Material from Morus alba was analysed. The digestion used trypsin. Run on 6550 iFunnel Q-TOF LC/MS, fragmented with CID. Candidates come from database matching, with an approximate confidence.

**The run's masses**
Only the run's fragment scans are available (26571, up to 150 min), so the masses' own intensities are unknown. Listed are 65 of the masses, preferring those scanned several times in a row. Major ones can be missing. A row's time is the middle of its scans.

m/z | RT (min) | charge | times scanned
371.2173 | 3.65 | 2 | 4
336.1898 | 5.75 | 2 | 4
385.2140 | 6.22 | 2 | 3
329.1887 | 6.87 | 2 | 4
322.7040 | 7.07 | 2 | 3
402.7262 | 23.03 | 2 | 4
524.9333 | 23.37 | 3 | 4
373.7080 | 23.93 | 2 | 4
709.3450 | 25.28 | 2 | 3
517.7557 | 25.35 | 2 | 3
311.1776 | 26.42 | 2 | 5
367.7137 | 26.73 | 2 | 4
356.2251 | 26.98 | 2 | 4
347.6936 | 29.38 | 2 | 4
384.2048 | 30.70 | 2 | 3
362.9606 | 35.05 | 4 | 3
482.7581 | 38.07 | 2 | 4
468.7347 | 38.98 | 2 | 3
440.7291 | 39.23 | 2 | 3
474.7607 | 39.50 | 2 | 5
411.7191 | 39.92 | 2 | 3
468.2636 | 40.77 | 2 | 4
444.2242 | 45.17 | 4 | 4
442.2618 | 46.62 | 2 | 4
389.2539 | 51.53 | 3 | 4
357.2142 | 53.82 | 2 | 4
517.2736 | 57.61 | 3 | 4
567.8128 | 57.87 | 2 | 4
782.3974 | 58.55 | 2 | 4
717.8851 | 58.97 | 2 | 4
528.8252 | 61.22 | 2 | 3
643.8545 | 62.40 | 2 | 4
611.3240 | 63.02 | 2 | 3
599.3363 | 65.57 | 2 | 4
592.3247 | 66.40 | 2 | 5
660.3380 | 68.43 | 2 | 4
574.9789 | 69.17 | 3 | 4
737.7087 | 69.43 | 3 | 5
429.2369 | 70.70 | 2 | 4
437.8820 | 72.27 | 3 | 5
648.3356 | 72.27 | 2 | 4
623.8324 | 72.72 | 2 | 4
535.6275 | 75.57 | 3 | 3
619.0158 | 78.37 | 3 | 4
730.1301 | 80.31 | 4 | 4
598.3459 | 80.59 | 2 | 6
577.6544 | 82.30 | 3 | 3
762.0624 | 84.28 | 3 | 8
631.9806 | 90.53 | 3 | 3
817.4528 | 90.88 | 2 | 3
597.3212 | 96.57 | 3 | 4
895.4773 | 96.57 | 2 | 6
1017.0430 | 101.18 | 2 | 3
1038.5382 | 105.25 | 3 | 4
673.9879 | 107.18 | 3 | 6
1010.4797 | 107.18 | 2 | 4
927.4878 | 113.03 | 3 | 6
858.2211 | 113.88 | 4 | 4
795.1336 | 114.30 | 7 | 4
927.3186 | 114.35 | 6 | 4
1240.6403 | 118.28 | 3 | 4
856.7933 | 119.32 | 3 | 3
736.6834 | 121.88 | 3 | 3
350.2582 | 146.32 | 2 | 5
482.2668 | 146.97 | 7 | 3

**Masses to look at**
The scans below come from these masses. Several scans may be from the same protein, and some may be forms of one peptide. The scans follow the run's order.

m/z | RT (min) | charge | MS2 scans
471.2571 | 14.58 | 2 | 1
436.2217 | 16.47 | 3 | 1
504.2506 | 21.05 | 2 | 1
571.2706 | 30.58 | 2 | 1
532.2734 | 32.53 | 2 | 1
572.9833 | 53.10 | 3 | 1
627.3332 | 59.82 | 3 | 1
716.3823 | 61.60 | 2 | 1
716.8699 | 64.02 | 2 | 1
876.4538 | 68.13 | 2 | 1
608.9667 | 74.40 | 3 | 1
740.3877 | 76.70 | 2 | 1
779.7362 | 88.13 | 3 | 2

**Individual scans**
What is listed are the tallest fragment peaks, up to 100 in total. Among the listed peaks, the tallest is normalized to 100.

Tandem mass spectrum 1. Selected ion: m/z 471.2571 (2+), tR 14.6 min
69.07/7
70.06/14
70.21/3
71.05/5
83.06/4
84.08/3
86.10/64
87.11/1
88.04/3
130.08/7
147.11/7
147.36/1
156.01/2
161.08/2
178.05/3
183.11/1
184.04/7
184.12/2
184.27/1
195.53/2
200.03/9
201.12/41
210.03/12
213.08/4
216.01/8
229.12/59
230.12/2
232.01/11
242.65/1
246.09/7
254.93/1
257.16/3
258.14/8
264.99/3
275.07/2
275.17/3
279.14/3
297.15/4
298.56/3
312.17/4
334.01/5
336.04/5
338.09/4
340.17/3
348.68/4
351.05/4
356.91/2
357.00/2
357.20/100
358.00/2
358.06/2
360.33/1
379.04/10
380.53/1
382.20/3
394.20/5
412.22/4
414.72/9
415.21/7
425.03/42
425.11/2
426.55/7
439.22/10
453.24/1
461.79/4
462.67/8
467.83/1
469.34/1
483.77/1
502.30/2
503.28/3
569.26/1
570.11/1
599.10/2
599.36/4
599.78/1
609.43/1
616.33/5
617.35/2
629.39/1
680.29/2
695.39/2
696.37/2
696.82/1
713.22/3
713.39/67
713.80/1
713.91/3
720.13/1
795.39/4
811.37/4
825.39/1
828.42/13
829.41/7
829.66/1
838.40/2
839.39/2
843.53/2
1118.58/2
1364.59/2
Peak labels:
* 70.06 = immonium P
* 86.10 = immonium L/I
* 88.04 = immonium D
* 147.11 = y1+
* 201.12 = a2+
* 229.12 = b2+
* 258.14 = y2-NH3+
* 275.17 = y2+
* 357.20 = y6++
* 414.72 = y7++
* 502.30 = y4+
* 616.33 = y5+
* 696.37 = y6-NH3+
* 713.39 = y6+
* 795.39 = b7+
* 828.42 = y7+
Assignment: IDPNQVQK
Confidence: 98%
From: ATP synthase subunit delta', mitochondrial (L484_008025, W9QU14, Morus notabilis)

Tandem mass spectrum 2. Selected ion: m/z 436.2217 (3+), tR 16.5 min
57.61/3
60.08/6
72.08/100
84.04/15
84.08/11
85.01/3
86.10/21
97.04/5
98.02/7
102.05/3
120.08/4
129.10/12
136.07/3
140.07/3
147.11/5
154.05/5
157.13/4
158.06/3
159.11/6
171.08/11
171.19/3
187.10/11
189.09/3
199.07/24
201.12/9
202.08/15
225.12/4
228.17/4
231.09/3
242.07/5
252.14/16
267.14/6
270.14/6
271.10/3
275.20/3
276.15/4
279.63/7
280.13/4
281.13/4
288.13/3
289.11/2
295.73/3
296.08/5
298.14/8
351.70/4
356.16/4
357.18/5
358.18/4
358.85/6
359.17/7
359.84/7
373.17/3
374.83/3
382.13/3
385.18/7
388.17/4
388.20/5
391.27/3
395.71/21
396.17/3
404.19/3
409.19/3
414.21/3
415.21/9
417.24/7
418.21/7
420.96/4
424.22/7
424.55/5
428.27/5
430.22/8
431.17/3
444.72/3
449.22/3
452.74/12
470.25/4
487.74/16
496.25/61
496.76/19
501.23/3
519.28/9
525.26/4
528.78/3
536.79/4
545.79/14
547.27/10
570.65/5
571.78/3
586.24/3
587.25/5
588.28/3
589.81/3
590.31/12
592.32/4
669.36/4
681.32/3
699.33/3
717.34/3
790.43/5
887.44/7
Peak labels: no ion series assigned
Assignment: unknown

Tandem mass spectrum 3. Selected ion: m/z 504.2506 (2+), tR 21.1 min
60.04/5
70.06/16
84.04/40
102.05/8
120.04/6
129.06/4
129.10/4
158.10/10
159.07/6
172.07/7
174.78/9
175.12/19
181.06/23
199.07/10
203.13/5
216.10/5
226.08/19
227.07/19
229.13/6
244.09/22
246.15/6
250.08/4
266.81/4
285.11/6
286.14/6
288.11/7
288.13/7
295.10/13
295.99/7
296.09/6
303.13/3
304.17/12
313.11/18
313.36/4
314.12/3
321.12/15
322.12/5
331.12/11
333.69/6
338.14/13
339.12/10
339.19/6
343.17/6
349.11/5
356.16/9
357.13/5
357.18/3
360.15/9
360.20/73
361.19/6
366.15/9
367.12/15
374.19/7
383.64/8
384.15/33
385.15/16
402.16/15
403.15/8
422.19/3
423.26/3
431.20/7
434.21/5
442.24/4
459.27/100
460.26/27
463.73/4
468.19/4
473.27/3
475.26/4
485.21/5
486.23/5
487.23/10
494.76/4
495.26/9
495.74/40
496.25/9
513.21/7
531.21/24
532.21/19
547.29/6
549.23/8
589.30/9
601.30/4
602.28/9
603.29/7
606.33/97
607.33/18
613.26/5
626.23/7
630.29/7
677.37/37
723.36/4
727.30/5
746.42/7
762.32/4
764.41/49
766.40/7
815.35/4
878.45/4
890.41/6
Peak labels:
* 60.04 = immonium S
* 84.04 = immonium E-H2O
* 175.12 = y1+
* 216.10 = a2+
* 226.08 = b2-H2O+
* 229.13 = y2-NH3+
* 244.09 = b2+
* 246.15 = y2+
* 303.13 = a3+
* 313.11 = b3-H2O+
* 331.12 = b3+
* 339.19 = y6++
* 360.20 = y3+
* 361.19 = internal FVN
* 374.19 = y7-NH3++
* 384.15 = b4-H2O+
* 402.16 = b4+
* 442.24 = y4-NH3+
* 459.27 = y4+
* 495.74 = parent-NH3++
* 531.21 = b5-H2O+
* 532.21 = b5-NH3+
* 549.23 = b5+
* 589.30 = y5-NH3+
* 606.33 = y5+
* 630.29 = b6-H2O+
* 677.37 = y6+
* 764.41 = y7+
* 878.45 = y8+
Assignment: ENSAFVNAR
Confidence: 99%
From: SHSP domain-containing protein (L484_006026, W9QE87, Morus notabilis)

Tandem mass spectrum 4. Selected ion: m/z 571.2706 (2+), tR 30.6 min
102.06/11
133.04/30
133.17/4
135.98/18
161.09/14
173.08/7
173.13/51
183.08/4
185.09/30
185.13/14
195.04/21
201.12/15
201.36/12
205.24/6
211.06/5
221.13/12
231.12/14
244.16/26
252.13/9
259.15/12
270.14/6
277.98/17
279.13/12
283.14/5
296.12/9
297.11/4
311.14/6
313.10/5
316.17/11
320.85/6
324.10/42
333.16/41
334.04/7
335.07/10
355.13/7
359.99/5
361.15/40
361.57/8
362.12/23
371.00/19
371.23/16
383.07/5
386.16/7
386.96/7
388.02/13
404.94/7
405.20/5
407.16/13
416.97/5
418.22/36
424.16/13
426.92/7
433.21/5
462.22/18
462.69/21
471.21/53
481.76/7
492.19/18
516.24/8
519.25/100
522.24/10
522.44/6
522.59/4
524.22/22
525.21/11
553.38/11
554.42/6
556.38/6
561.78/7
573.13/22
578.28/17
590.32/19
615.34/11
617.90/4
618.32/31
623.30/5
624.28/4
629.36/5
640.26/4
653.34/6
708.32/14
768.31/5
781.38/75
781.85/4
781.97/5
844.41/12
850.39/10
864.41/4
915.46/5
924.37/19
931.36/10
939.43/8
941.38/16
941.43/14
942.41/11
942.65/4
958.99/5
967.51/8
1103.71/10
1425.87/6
Peak labels:
* 133.04 = immonium C(cam)
* 173.13 = a2+
* 201.12 = b2+
* 333.16 = a3+
* 361.15 = b3+
* 405.20 = y3+
* 462.69 = y8-NH3++
* 471.21 = y8++
* 519.25 = y5+
* 524.22 = b4+
* 618.32 = y6+
* 623.30 = b5+
* 781.38 = y7+
* 941.43 = y8+
Assignment: SLC(cam)YVGGETR
Confidence: 99%
From: PB1 domain-containing protein (L484_017330, W9RRN1, Morus notabilis)

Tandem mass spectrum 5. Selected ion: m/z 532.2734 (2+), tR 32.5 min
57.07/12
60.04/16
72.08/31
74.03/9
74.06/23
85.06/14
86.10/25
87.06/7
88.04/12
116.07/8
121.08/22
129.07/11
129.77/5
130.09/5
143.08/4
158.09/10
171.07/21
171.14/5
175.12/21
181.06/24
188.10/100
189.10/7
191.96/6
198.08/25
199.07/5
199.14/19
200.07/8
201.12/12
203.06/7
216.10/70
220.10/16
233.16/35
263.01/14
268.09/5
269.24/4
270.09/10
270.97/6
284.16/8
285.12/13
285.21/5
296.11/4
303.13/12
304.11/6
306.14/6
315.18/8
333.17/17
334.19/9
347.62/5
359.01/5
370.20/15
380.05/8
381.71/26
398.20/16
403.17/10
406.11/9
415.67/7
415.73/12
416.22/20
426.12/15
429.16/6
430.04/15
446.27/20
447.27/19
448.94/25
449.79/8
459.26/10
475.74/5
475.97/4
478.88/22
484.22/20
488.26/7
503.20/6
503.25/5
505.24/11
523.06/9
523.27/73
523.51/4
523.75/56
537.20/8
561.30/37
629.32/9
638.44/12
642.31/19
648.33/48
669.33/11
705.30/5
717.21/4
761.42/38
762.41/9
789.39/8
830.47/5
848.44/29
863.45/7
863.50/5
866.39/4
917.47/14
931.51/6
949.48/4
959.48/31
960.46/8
Peak labels:
* 86.10 = immonium L/I
* 88.04 = immonium D
* 158.09 = y1-NH3+
* 175.12 = y1+
* 188.10 = a2+
* 198.08 = b2-H2O+
* 201.12 = internal SL
* 203.06 = internal SD
* 216.10 = b2+
* 285.12 = b3-H2O+
* 303.13 = b3+
* 315.18 = y3-H2O+
* 398.20 = b4-H2O+
* 415.73 = y8-H2O++
* 416.22 = b4+
* 446.27 = y4+
* 503.25 = b5+
* 523.27 = parent-H2O++
* 523.75 = parent-NH3++
* 561.30 = y5+
* 648.33 = y6+
* 761.42 = y7+
* 848.44 = y8+
* 949.48 = y9+
Assignment: NTSLSDLSAR
Confidence: 99%
From: PB1 domain-containing protein (L484_017330, W9RRN1, Morus notabilis)

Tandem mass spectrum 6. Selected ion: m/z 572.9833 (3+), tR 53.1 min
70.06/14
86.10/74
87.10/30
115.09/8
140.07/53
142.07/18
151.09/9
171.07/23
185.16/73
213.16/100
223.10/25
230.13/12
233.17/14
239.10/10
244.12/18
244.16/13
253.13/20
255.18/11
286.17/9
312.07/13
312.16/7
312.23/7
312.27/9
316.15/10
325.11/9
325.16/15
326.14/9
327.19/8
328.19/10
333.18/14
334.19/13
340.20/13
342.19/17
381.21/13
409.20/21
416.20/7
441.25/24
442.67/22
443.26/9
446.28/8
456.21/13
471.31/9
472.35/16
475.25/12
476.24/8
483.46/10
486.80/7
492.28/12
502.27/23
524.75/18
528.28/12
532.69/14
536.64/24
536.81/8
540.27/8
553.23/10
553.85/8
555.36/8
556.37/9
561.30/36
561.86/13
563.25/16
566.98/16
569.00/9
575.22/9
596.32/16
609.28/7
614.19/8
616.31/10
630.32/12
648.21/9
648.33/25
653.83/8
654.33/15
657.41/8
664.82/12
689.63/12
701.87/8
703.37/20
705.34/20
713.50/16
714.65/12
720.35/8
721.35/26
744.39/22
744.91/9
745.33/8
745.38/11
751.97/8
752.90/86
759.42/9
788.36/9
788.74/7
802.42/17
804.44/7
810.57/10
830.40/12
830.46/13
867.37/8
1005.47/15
Relative to scan 5, this peptide measures about 653.40 Da heavier. Shared peaks include scan 5's y4+, y5+ and y6+.
Peak labels:
* 86.10 = immonium L/I
* 185.16 = a2+
* 213.16 = b2+
* 312.23 = b3+
* 316.15 = internal LSD
* 381.21 = y7++
* 446.28 = y4+
* 475.25 = y9++
* 502.27 = y14+++
* 561.30 = y5+
* 566.98 = parent-H2O+++
* 596.32 = y11++
* 630.32 = y6-H2O+
* 648.33 = y6+
* 653.83 = y12++
* 703.37 = y13++
* 744.39 = y7-NH3+
* 752.90 = y14++
* 802.42 = y15++
Assignment: IVVVDKNTSLSDLSAR
Confidence: 90%
From: PB1 domain-containing protein (L484_017330, W9RRN1, Morus notabilis)

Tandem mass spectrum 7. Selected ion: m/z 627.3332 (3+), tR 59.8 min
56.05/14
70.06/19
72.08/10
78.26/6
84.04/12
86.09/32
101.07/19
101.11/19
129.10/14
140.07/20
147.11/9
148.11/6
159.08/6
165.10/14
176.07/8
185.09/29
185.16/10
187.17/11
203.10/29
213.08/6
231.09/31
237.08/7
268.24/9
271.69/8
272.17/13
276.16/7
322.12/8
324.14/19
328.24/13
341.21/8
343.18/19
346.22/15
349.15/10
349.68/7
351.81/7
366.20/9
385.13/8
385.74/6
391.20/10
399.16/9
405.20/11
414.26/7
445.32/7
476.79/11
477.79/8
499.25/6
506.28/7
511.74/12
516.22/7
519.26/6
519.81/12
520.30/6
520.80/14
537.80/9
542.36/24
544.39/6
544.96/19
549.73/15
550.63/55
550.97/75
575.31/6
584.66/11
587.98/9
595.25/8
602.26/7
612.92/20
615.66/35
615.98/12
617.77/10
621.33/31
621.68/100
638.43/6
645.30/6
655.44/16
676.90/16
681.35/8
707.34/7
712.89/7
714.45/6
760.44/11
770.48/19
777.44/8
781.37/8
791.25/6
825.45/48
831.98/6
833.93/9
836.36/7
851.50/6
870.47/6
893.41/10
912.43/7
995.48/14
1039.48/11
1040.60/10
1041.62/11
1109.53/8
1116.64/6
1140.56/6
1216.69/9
Peak labels:
* 70.06 = immonium P
* 72.08 = immonium V
* 86.09 = immonium L/I
* 101.07 = immonium Q
* 101.11 = immonium K
* 147.11 = y1+
* 203.10 = a2+
* 231.09 = b2+
* 271.69 = y5++
* 324.14 = b6-H2O++
* 385.74 = y7++
* 542.36 = y5+
* 550.63 = y15+++
* 621.33 = parent-H2O+++
* 638.43 = y6-NH3+
* 655.44 = y6+
* 676.90 = y12++
* 770.48 = y7+
* 825.45 = y15++
* 893.41 = b8-H2O+
* 1039.48 = b9+
* 1116.64 = y10+
Assignment: ETPEAHVFQADLPGLKK
Confidence: 99%
From: SHSP domain-containing protein (L484_006026, W9QE87, Morus notabilis)

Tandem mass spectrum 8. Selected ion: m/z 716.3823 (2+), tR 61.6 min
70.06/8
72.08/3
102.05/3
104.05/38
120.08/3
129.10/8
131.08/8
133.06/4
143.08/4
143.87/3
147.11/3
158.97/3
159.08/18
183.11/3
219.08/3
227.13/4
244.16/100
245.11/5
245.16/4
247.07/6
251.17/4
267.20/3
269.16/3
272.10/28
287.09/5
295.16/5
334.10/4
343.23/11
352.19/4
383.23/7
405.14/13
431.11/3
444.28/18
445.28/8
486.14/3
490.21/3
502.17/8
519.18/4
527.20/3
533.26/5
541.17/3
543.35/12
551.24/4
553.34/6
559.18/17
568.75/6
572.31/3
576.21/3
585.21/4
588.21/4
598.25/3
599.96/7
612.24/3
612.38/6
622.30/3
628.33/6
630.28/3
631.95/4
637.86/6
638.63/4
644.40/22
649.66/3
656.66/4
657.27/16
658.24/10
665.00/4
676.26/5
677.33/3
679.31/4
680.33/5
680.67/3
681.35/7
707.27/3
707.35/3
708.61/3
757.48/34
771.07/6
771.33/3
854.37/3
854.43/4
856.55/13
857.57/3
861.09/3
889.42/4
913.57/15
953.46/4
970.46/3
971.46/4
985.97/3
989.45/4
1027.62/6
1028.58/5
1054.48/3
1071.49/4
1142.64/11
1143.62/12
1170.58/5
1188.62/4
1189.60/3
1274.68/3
Peak labels:
* 70.06 = immonium P
* 72.08 = immonium V
* 104.05 = immonium M
* 131.08 = a2+
* 147.11 = y1+
* 159.08 = b2+
* 244.16 = y2+
* 247.07 = internal MD
* 272.10 = b3-H2O+
* 334.10 = internal SMD
* 343.23 = y3+
* 405.14 = b4+
* 444.28 = y4+
* 502.17 = b5-NH3+
* 519.18 = b5+
* 543.35 = y5+
* 559.18 = b6-NH3+
* 576.21 = b6+
* 628.33 = y12-H2O++
* 644.40 = y6+
* 657.27 = b7-H2O+
* 658.24 = b7-NH3+
* 757.48 = y7+
* 771.33 = b8-NH3+
* 856.55 = y8+
* 889.42 = b9+
* 913.57 = y9+
* 970.46 = b10-H2O+
* 971.46 = b10-NH3+
* 1027.62 = y10+
* 1142.64 = y11+
* 1170.58 = b12-H2O+
Assignment: ASMDNGVLTVTVPK
Confidence: 99%
From: SHSP domain-containing protein (L484_006026, W9QE87, Morus notabilis)

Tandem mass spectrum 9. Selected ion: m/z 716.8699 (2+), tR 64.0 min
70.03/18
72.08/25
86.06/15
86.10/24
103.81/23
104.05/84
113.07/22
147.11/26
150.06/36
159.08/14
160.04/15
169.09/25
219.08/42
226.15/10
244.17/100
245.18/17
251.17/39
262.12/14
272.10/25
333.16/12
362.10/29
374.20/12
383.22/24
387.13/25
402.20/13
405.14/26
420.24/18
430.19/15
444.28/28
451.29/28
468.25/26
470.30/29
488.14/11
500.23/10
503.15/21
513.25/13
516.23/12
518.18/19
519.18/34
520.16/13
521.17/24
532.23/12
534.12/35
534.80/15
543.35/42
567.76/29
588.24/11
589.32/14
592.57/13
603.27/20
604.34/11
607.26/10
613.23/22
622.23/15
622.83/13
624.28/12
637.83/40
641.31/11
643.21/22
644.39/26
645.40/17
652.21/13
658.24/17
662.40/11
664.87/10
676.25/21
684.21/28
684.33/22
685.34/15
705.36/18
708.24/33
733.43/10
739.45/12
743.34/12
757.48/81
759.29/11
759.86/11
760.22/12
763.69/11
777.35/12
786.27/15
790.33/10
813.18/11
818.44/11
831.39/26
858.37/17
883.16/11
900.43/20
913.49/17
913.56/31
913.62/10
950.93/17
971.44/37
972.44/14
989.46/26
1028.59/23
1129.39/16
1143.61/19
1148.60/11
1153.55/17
Compared with scan 8, the neutral mass is about 0.98 Da heavier. Shared peaks include that scan's b4+, y1+, y2+, y4+, y5+, y6+, y7+ and y9+. Shifted by that mass: that scan's b5+ to 520.16, y10+ to 1028.59, y11+ to 1143.61.
Peak labels:
* 72.08 = immonium V
* 86.10 = immonium L/I
* 104.05 = immonium M
* 147.11 = y1+
* 159.08 = b2+
* 226.15 = y2-H2O+
* 244.17 = y2+
* 262.12 = a3+
* 272.10 = b3-H2O+
* 387.13 = b4-H2O+
* 405.14 = b4+
* 444.28 = y4+
* 503.15 = b5-NH3+
* 520.16 = b5+
* 543.35 = y5+
* 637.83 = y12++
* 644.39 = y6+
* 658.24 = b7-H2O+
* 676.25 = b7+
* 757.48 = y7+
* 913.56 = y9+
* 971.44 = b10-H2O+
* 972.44 = b10-NH3+
* 989.46 = b10+
* 1028.59 = y10+
* 1143.61 = y11+
Assignment: ASMDN(deam)GVLTVTVPK
Confidence: 99%
From: SHSP domain-containing protein (L484_006026, W9QE87, Morus notabilis)

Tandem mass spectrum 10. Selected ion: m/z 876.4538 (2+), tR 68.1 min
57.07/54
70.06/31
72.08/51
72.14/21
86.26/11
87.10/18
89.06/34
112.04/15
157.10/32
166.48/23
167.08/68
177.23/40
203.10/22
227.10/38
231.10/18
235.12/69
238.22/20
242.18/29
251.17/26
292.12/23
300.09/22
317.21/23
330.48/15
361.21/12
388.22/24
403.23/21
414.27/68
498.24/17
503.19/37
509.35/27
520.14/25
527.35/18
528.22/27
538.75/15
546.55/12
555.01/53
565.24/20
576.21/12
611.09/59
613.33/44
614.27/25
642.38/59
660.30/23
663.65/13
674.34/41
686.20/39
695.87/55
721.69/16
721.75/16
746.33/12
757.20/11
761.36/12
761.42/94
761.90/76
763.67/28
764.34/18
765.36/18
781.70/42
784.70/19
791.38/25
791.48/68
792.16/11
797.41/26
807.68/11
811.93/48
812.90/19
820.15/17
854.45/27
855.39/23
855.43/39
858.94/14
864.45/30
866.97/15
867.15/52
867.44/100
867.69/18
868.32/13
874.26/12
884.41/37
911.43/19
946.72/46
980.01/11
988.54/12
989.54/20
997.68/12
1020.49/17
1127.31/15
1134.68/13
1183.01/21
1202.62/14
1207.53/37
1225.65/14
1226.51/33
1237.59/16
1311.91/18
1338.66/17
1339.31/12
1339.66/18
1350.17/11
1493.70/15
Compared with scan 7, the neutral mass is about 128.08 Da lighter. Recurring here: scan 7's b2+. Shifted by that mass, divided by the ion's charge: scan 7's y5+ to 414.27 (y4+ here), y6+ to 527.35 (y5+ here), y7+ to 642.38 (y6+ here), y10+ to 988.54 (y9+ here), y15++ to 761.42 (y14++ here).
Peak labels:
* 70.06 = immonium P
* 72.08 = immonium V
* 203.10 = a2+
* 231.10 = b2+
* 414.27 = y4+
* 527.35 = y5+
* 528.22 = b5+
* 642.38 = y6+
* 761.42 = y14++
* 811.93 = y15++
* 867.44 = parent-H2O++
* 911.43 = b8+
* 988.54 = y9+
* 1207.53 = b11-H2O+
Assignment: ETPEAHVFQADLPGLK
Confidence: 99%
From: SHSP domain-containing protein (L484_006026, W9QE87, Morus notabilis)

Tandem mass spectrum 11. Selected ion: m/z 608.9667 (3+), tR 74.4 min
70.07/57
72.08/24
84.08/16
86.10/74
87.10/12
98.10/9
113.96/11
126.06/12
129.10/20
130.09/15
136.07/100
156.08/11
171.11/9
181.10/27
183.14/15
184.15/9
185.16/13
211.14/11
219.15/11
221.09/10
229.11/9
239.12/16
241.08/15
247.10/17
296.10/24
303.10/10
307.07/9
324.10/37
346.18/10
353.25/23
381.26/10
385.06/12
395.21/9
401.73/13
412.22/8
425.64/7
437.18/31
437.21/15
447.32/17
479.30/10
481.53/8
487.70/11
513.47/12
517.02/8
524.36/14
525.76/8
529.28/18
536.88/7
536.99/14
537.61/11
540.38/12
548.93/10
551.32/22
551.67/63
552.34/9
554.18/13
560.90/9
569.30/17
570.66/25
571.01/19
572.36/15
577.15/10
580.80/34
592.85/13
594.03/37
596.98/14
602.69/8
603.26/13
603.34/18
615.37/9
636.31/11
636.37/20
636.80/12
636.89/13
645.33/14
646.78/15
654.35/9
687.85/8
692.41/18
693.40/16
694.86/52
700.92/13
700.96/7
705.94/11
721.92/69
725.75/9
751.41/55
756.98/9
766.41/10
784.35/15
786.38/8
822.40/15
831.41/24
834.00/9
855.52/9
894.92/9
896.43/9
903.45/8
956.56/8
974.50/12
Peak labels:
* 72.08 = immonium V
* 86.10 = immonium L/I
* 136.07 = immonium Y
* 296.10 = a2+
* 324.10 = b2+
* 437.18 = b3+
* 580.80 = y10++
* 603.34 = y5+
* 645.33 = y11++
* 694.86 = y12++
* 751.41 = y13++
* 766.41 = y6+
* 822.40 = y14-H2O++
* 831.41 = y14++
* 903.45 = y7+
* 974.50 = y8+
Assignment: YC(cam)LVESVAHYSEIVR
Confidence: 99%
From: NAD-dependent epimerase/dehydratase domain-containing protein (L484_015312, W9RTJ3, Morus notabilis)

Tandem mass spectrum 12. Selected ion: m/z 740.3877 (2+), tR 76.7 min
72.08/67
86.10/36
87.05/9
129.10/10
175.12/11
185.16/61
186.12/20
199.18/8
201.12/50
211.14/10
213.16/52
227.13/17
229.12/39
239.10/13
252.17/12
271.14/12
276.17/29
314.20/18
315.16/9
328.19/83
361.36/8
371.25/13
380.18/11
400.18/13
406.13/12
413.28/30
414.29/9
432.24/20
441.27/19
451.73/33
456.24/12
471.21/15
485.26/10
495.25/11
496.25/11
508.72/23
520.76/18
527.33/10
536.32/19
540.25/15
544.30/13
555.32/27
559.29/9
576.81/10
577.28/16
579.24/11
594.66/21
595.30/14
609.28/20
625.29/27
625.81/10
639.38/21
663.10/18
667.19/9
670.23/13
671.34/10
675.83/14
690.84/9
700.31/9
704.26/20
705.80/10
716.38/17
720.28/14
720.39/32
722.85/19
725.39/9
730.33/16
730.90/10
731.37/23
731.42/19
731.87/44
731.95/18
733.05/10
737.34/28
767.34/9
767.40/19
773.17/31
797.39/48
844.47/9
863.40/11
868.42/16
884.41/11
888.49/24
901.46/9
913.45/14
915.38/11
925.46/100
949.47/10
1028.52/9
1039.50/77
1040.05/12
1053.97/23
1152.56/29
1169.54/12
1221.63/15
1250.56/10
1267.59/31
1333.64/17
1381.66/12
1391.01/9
Peak labels:
* 72.08 = immonium V
* 86.10 = immonium L/I
* 175.12 = y1+
* 185.16 = a2+
* 201.12 = internal LD-CO
* 213.16 = b2+
* 229.12 = internal LD
* 276.17 = y2+
* 328.19 = b3+
* 371.25 = y3-H2O+
* 400.18 = internal DING
* 441.27 = b4+
* 456.24 = internal LDIN
* 536.32 = y4+
* 555.32 = b5+
* 576.81 = y10++
* 595.30 = b6-NH3+
* 625.29 = y11-H2O++
* 690.84 = y12++
* 731.37 = parent-H2O++
* 731.87 = parent-NH3++
* 767.40 = b8-NH3+
* 797.39 = y6+
* 868.42 = y7+
* 925.46 = y8+
* 1039.50 = y9+
* 1152.56 = y10+
* 1250.56 = y11-NH3+
* 1267.59 = y11+
Assignment: VLDINGATC(cam)FLTR
Confidence: 99%
From: Aminomethyltransferase (L484_014190, W9RJW9, Morus notabilis)

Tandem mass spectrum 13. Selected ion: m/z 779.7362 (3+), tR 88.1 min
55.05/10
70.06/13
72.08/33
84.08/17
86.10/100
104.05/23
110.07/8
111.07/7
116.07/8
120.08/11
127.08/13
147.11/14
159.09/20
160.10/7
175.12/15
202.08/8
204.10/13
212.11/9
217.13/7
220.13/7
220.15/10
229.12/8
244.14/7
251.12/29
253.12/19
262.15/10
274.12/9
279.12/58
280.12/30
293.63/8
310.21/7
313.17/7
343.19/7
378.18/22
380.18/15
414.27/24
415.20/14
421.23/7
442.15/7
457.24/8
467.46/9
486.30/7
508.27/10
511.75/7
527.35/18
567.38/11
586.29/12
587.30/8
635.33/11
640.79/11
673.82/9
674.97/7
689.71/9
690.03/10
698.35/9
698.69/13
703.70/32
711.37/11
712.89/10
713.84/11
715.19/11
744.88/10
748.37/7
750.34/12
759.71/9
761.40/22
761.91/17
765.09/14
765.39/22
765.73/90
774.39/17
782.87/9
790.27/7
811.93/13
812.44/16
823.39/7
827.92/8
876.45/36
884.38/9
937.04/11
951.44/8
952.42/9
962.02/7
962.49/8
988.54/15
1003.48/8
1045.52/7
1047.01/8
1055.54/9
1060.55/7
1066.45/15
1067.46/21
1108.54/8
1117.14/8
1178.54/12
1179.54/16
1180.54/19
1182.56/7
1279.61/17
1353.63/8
Relative to scan 10, the neutral mass is about 585.29 Da heavier. Shared peaks include scan 10's y4+, y5+, y9+, y14++ and y15++.
Peak labels:
* 70.06 = immonium P
* 72.08 = immonium V
* 84.08 = immonium K-NH3
* 86.10 = immonium L/I
* 110.07 = immonium H
* 120.08 = immonium F
* 147.11 = y1+
* 159.09 = immonium W
* 229.12 = b2+
* 414.27 = y4+
* 415.20 = b3+
* 421.23 = y8++
* 527.35 = y5+
* 586.29 = b4+
* 703.70 = y18+++
* 712.89 = y13++
* 761.40 = y14++
* 811.93 = y15++
* 812.44 = y15++ M+1
* 876.45 = y16++
* 962.02 = y17++
* 988.54 = y9+
Assignment: IDWK(carb)ETPEAHVFQADLPGLK
Confidence: 90%
From: SHSP domain-containing protein (L484_006026, W9QE87, Morus notabilis)

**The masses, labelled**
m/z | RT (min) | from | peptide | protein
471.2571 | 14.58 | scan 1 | IDPNQVQK | ATP synthase subunit delta', mitochondrial (W9QU14)
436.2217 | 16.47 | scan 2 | unassigned | -
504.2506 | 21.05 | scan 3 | ENSAFVNAR | SHSP domain-containing protein (W9QE87)
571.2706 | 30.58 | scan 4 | SLC(cam)YVGGETR | PB1 domain-containing protein (W9RRN1)
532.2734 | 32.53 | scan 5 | NTSLSDLSAR | PB1 domain-containing protein (W9RRN1)
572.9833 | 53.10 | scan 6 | IVVVDKNTSLSDLSAR | PB1 domain-containing protein (W9RRN1)
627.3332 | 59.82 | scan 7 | ETPEAHVFQADLPGLKK | SHSP domain-containing protein (W9QE87)
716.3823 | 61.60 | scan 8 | ASMDNGVLTVTVPK | SHSP domain-containing protein (W9QE87)
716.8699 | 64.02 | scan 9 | ASMDN(deam)GVLTVTVPK | SHSP domain-containing protein (W9QE87)
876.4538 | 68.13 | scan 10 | ETPEAHVFQADLPGLK | SHSP domain-containing protein (W9QE87)
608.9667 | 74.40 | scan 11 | YC(cam)LVESVAHYSEIVR | NAD-dependent epimerase/dehydratase domain-containing protein (W9RTJ3)
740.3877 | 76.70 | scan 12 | VLDINGATC(cam)FLTR | Aminomethyltransferase (W9RJW9)
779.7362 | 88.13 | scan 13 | IDWK(carb)ETPEAHVFQADLPGLK | SHSP domain-containing protein (W9QE87)

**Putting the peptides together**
- Scans 3, 7, 8, 9, 10 and 13: 5 peptides of SHSP domain-containing protein (L484_006026, W9QE87, Morus notabilis). These scans cover residues 42-71 and 128-141 of its 156 residues.
- Scans 4, 5 and 6: 3 peptides of PB1 domain-containing protein (L484_017330, W9RRN1, Morus notabilis). These scans cover residues 82-107 of its 742 residues.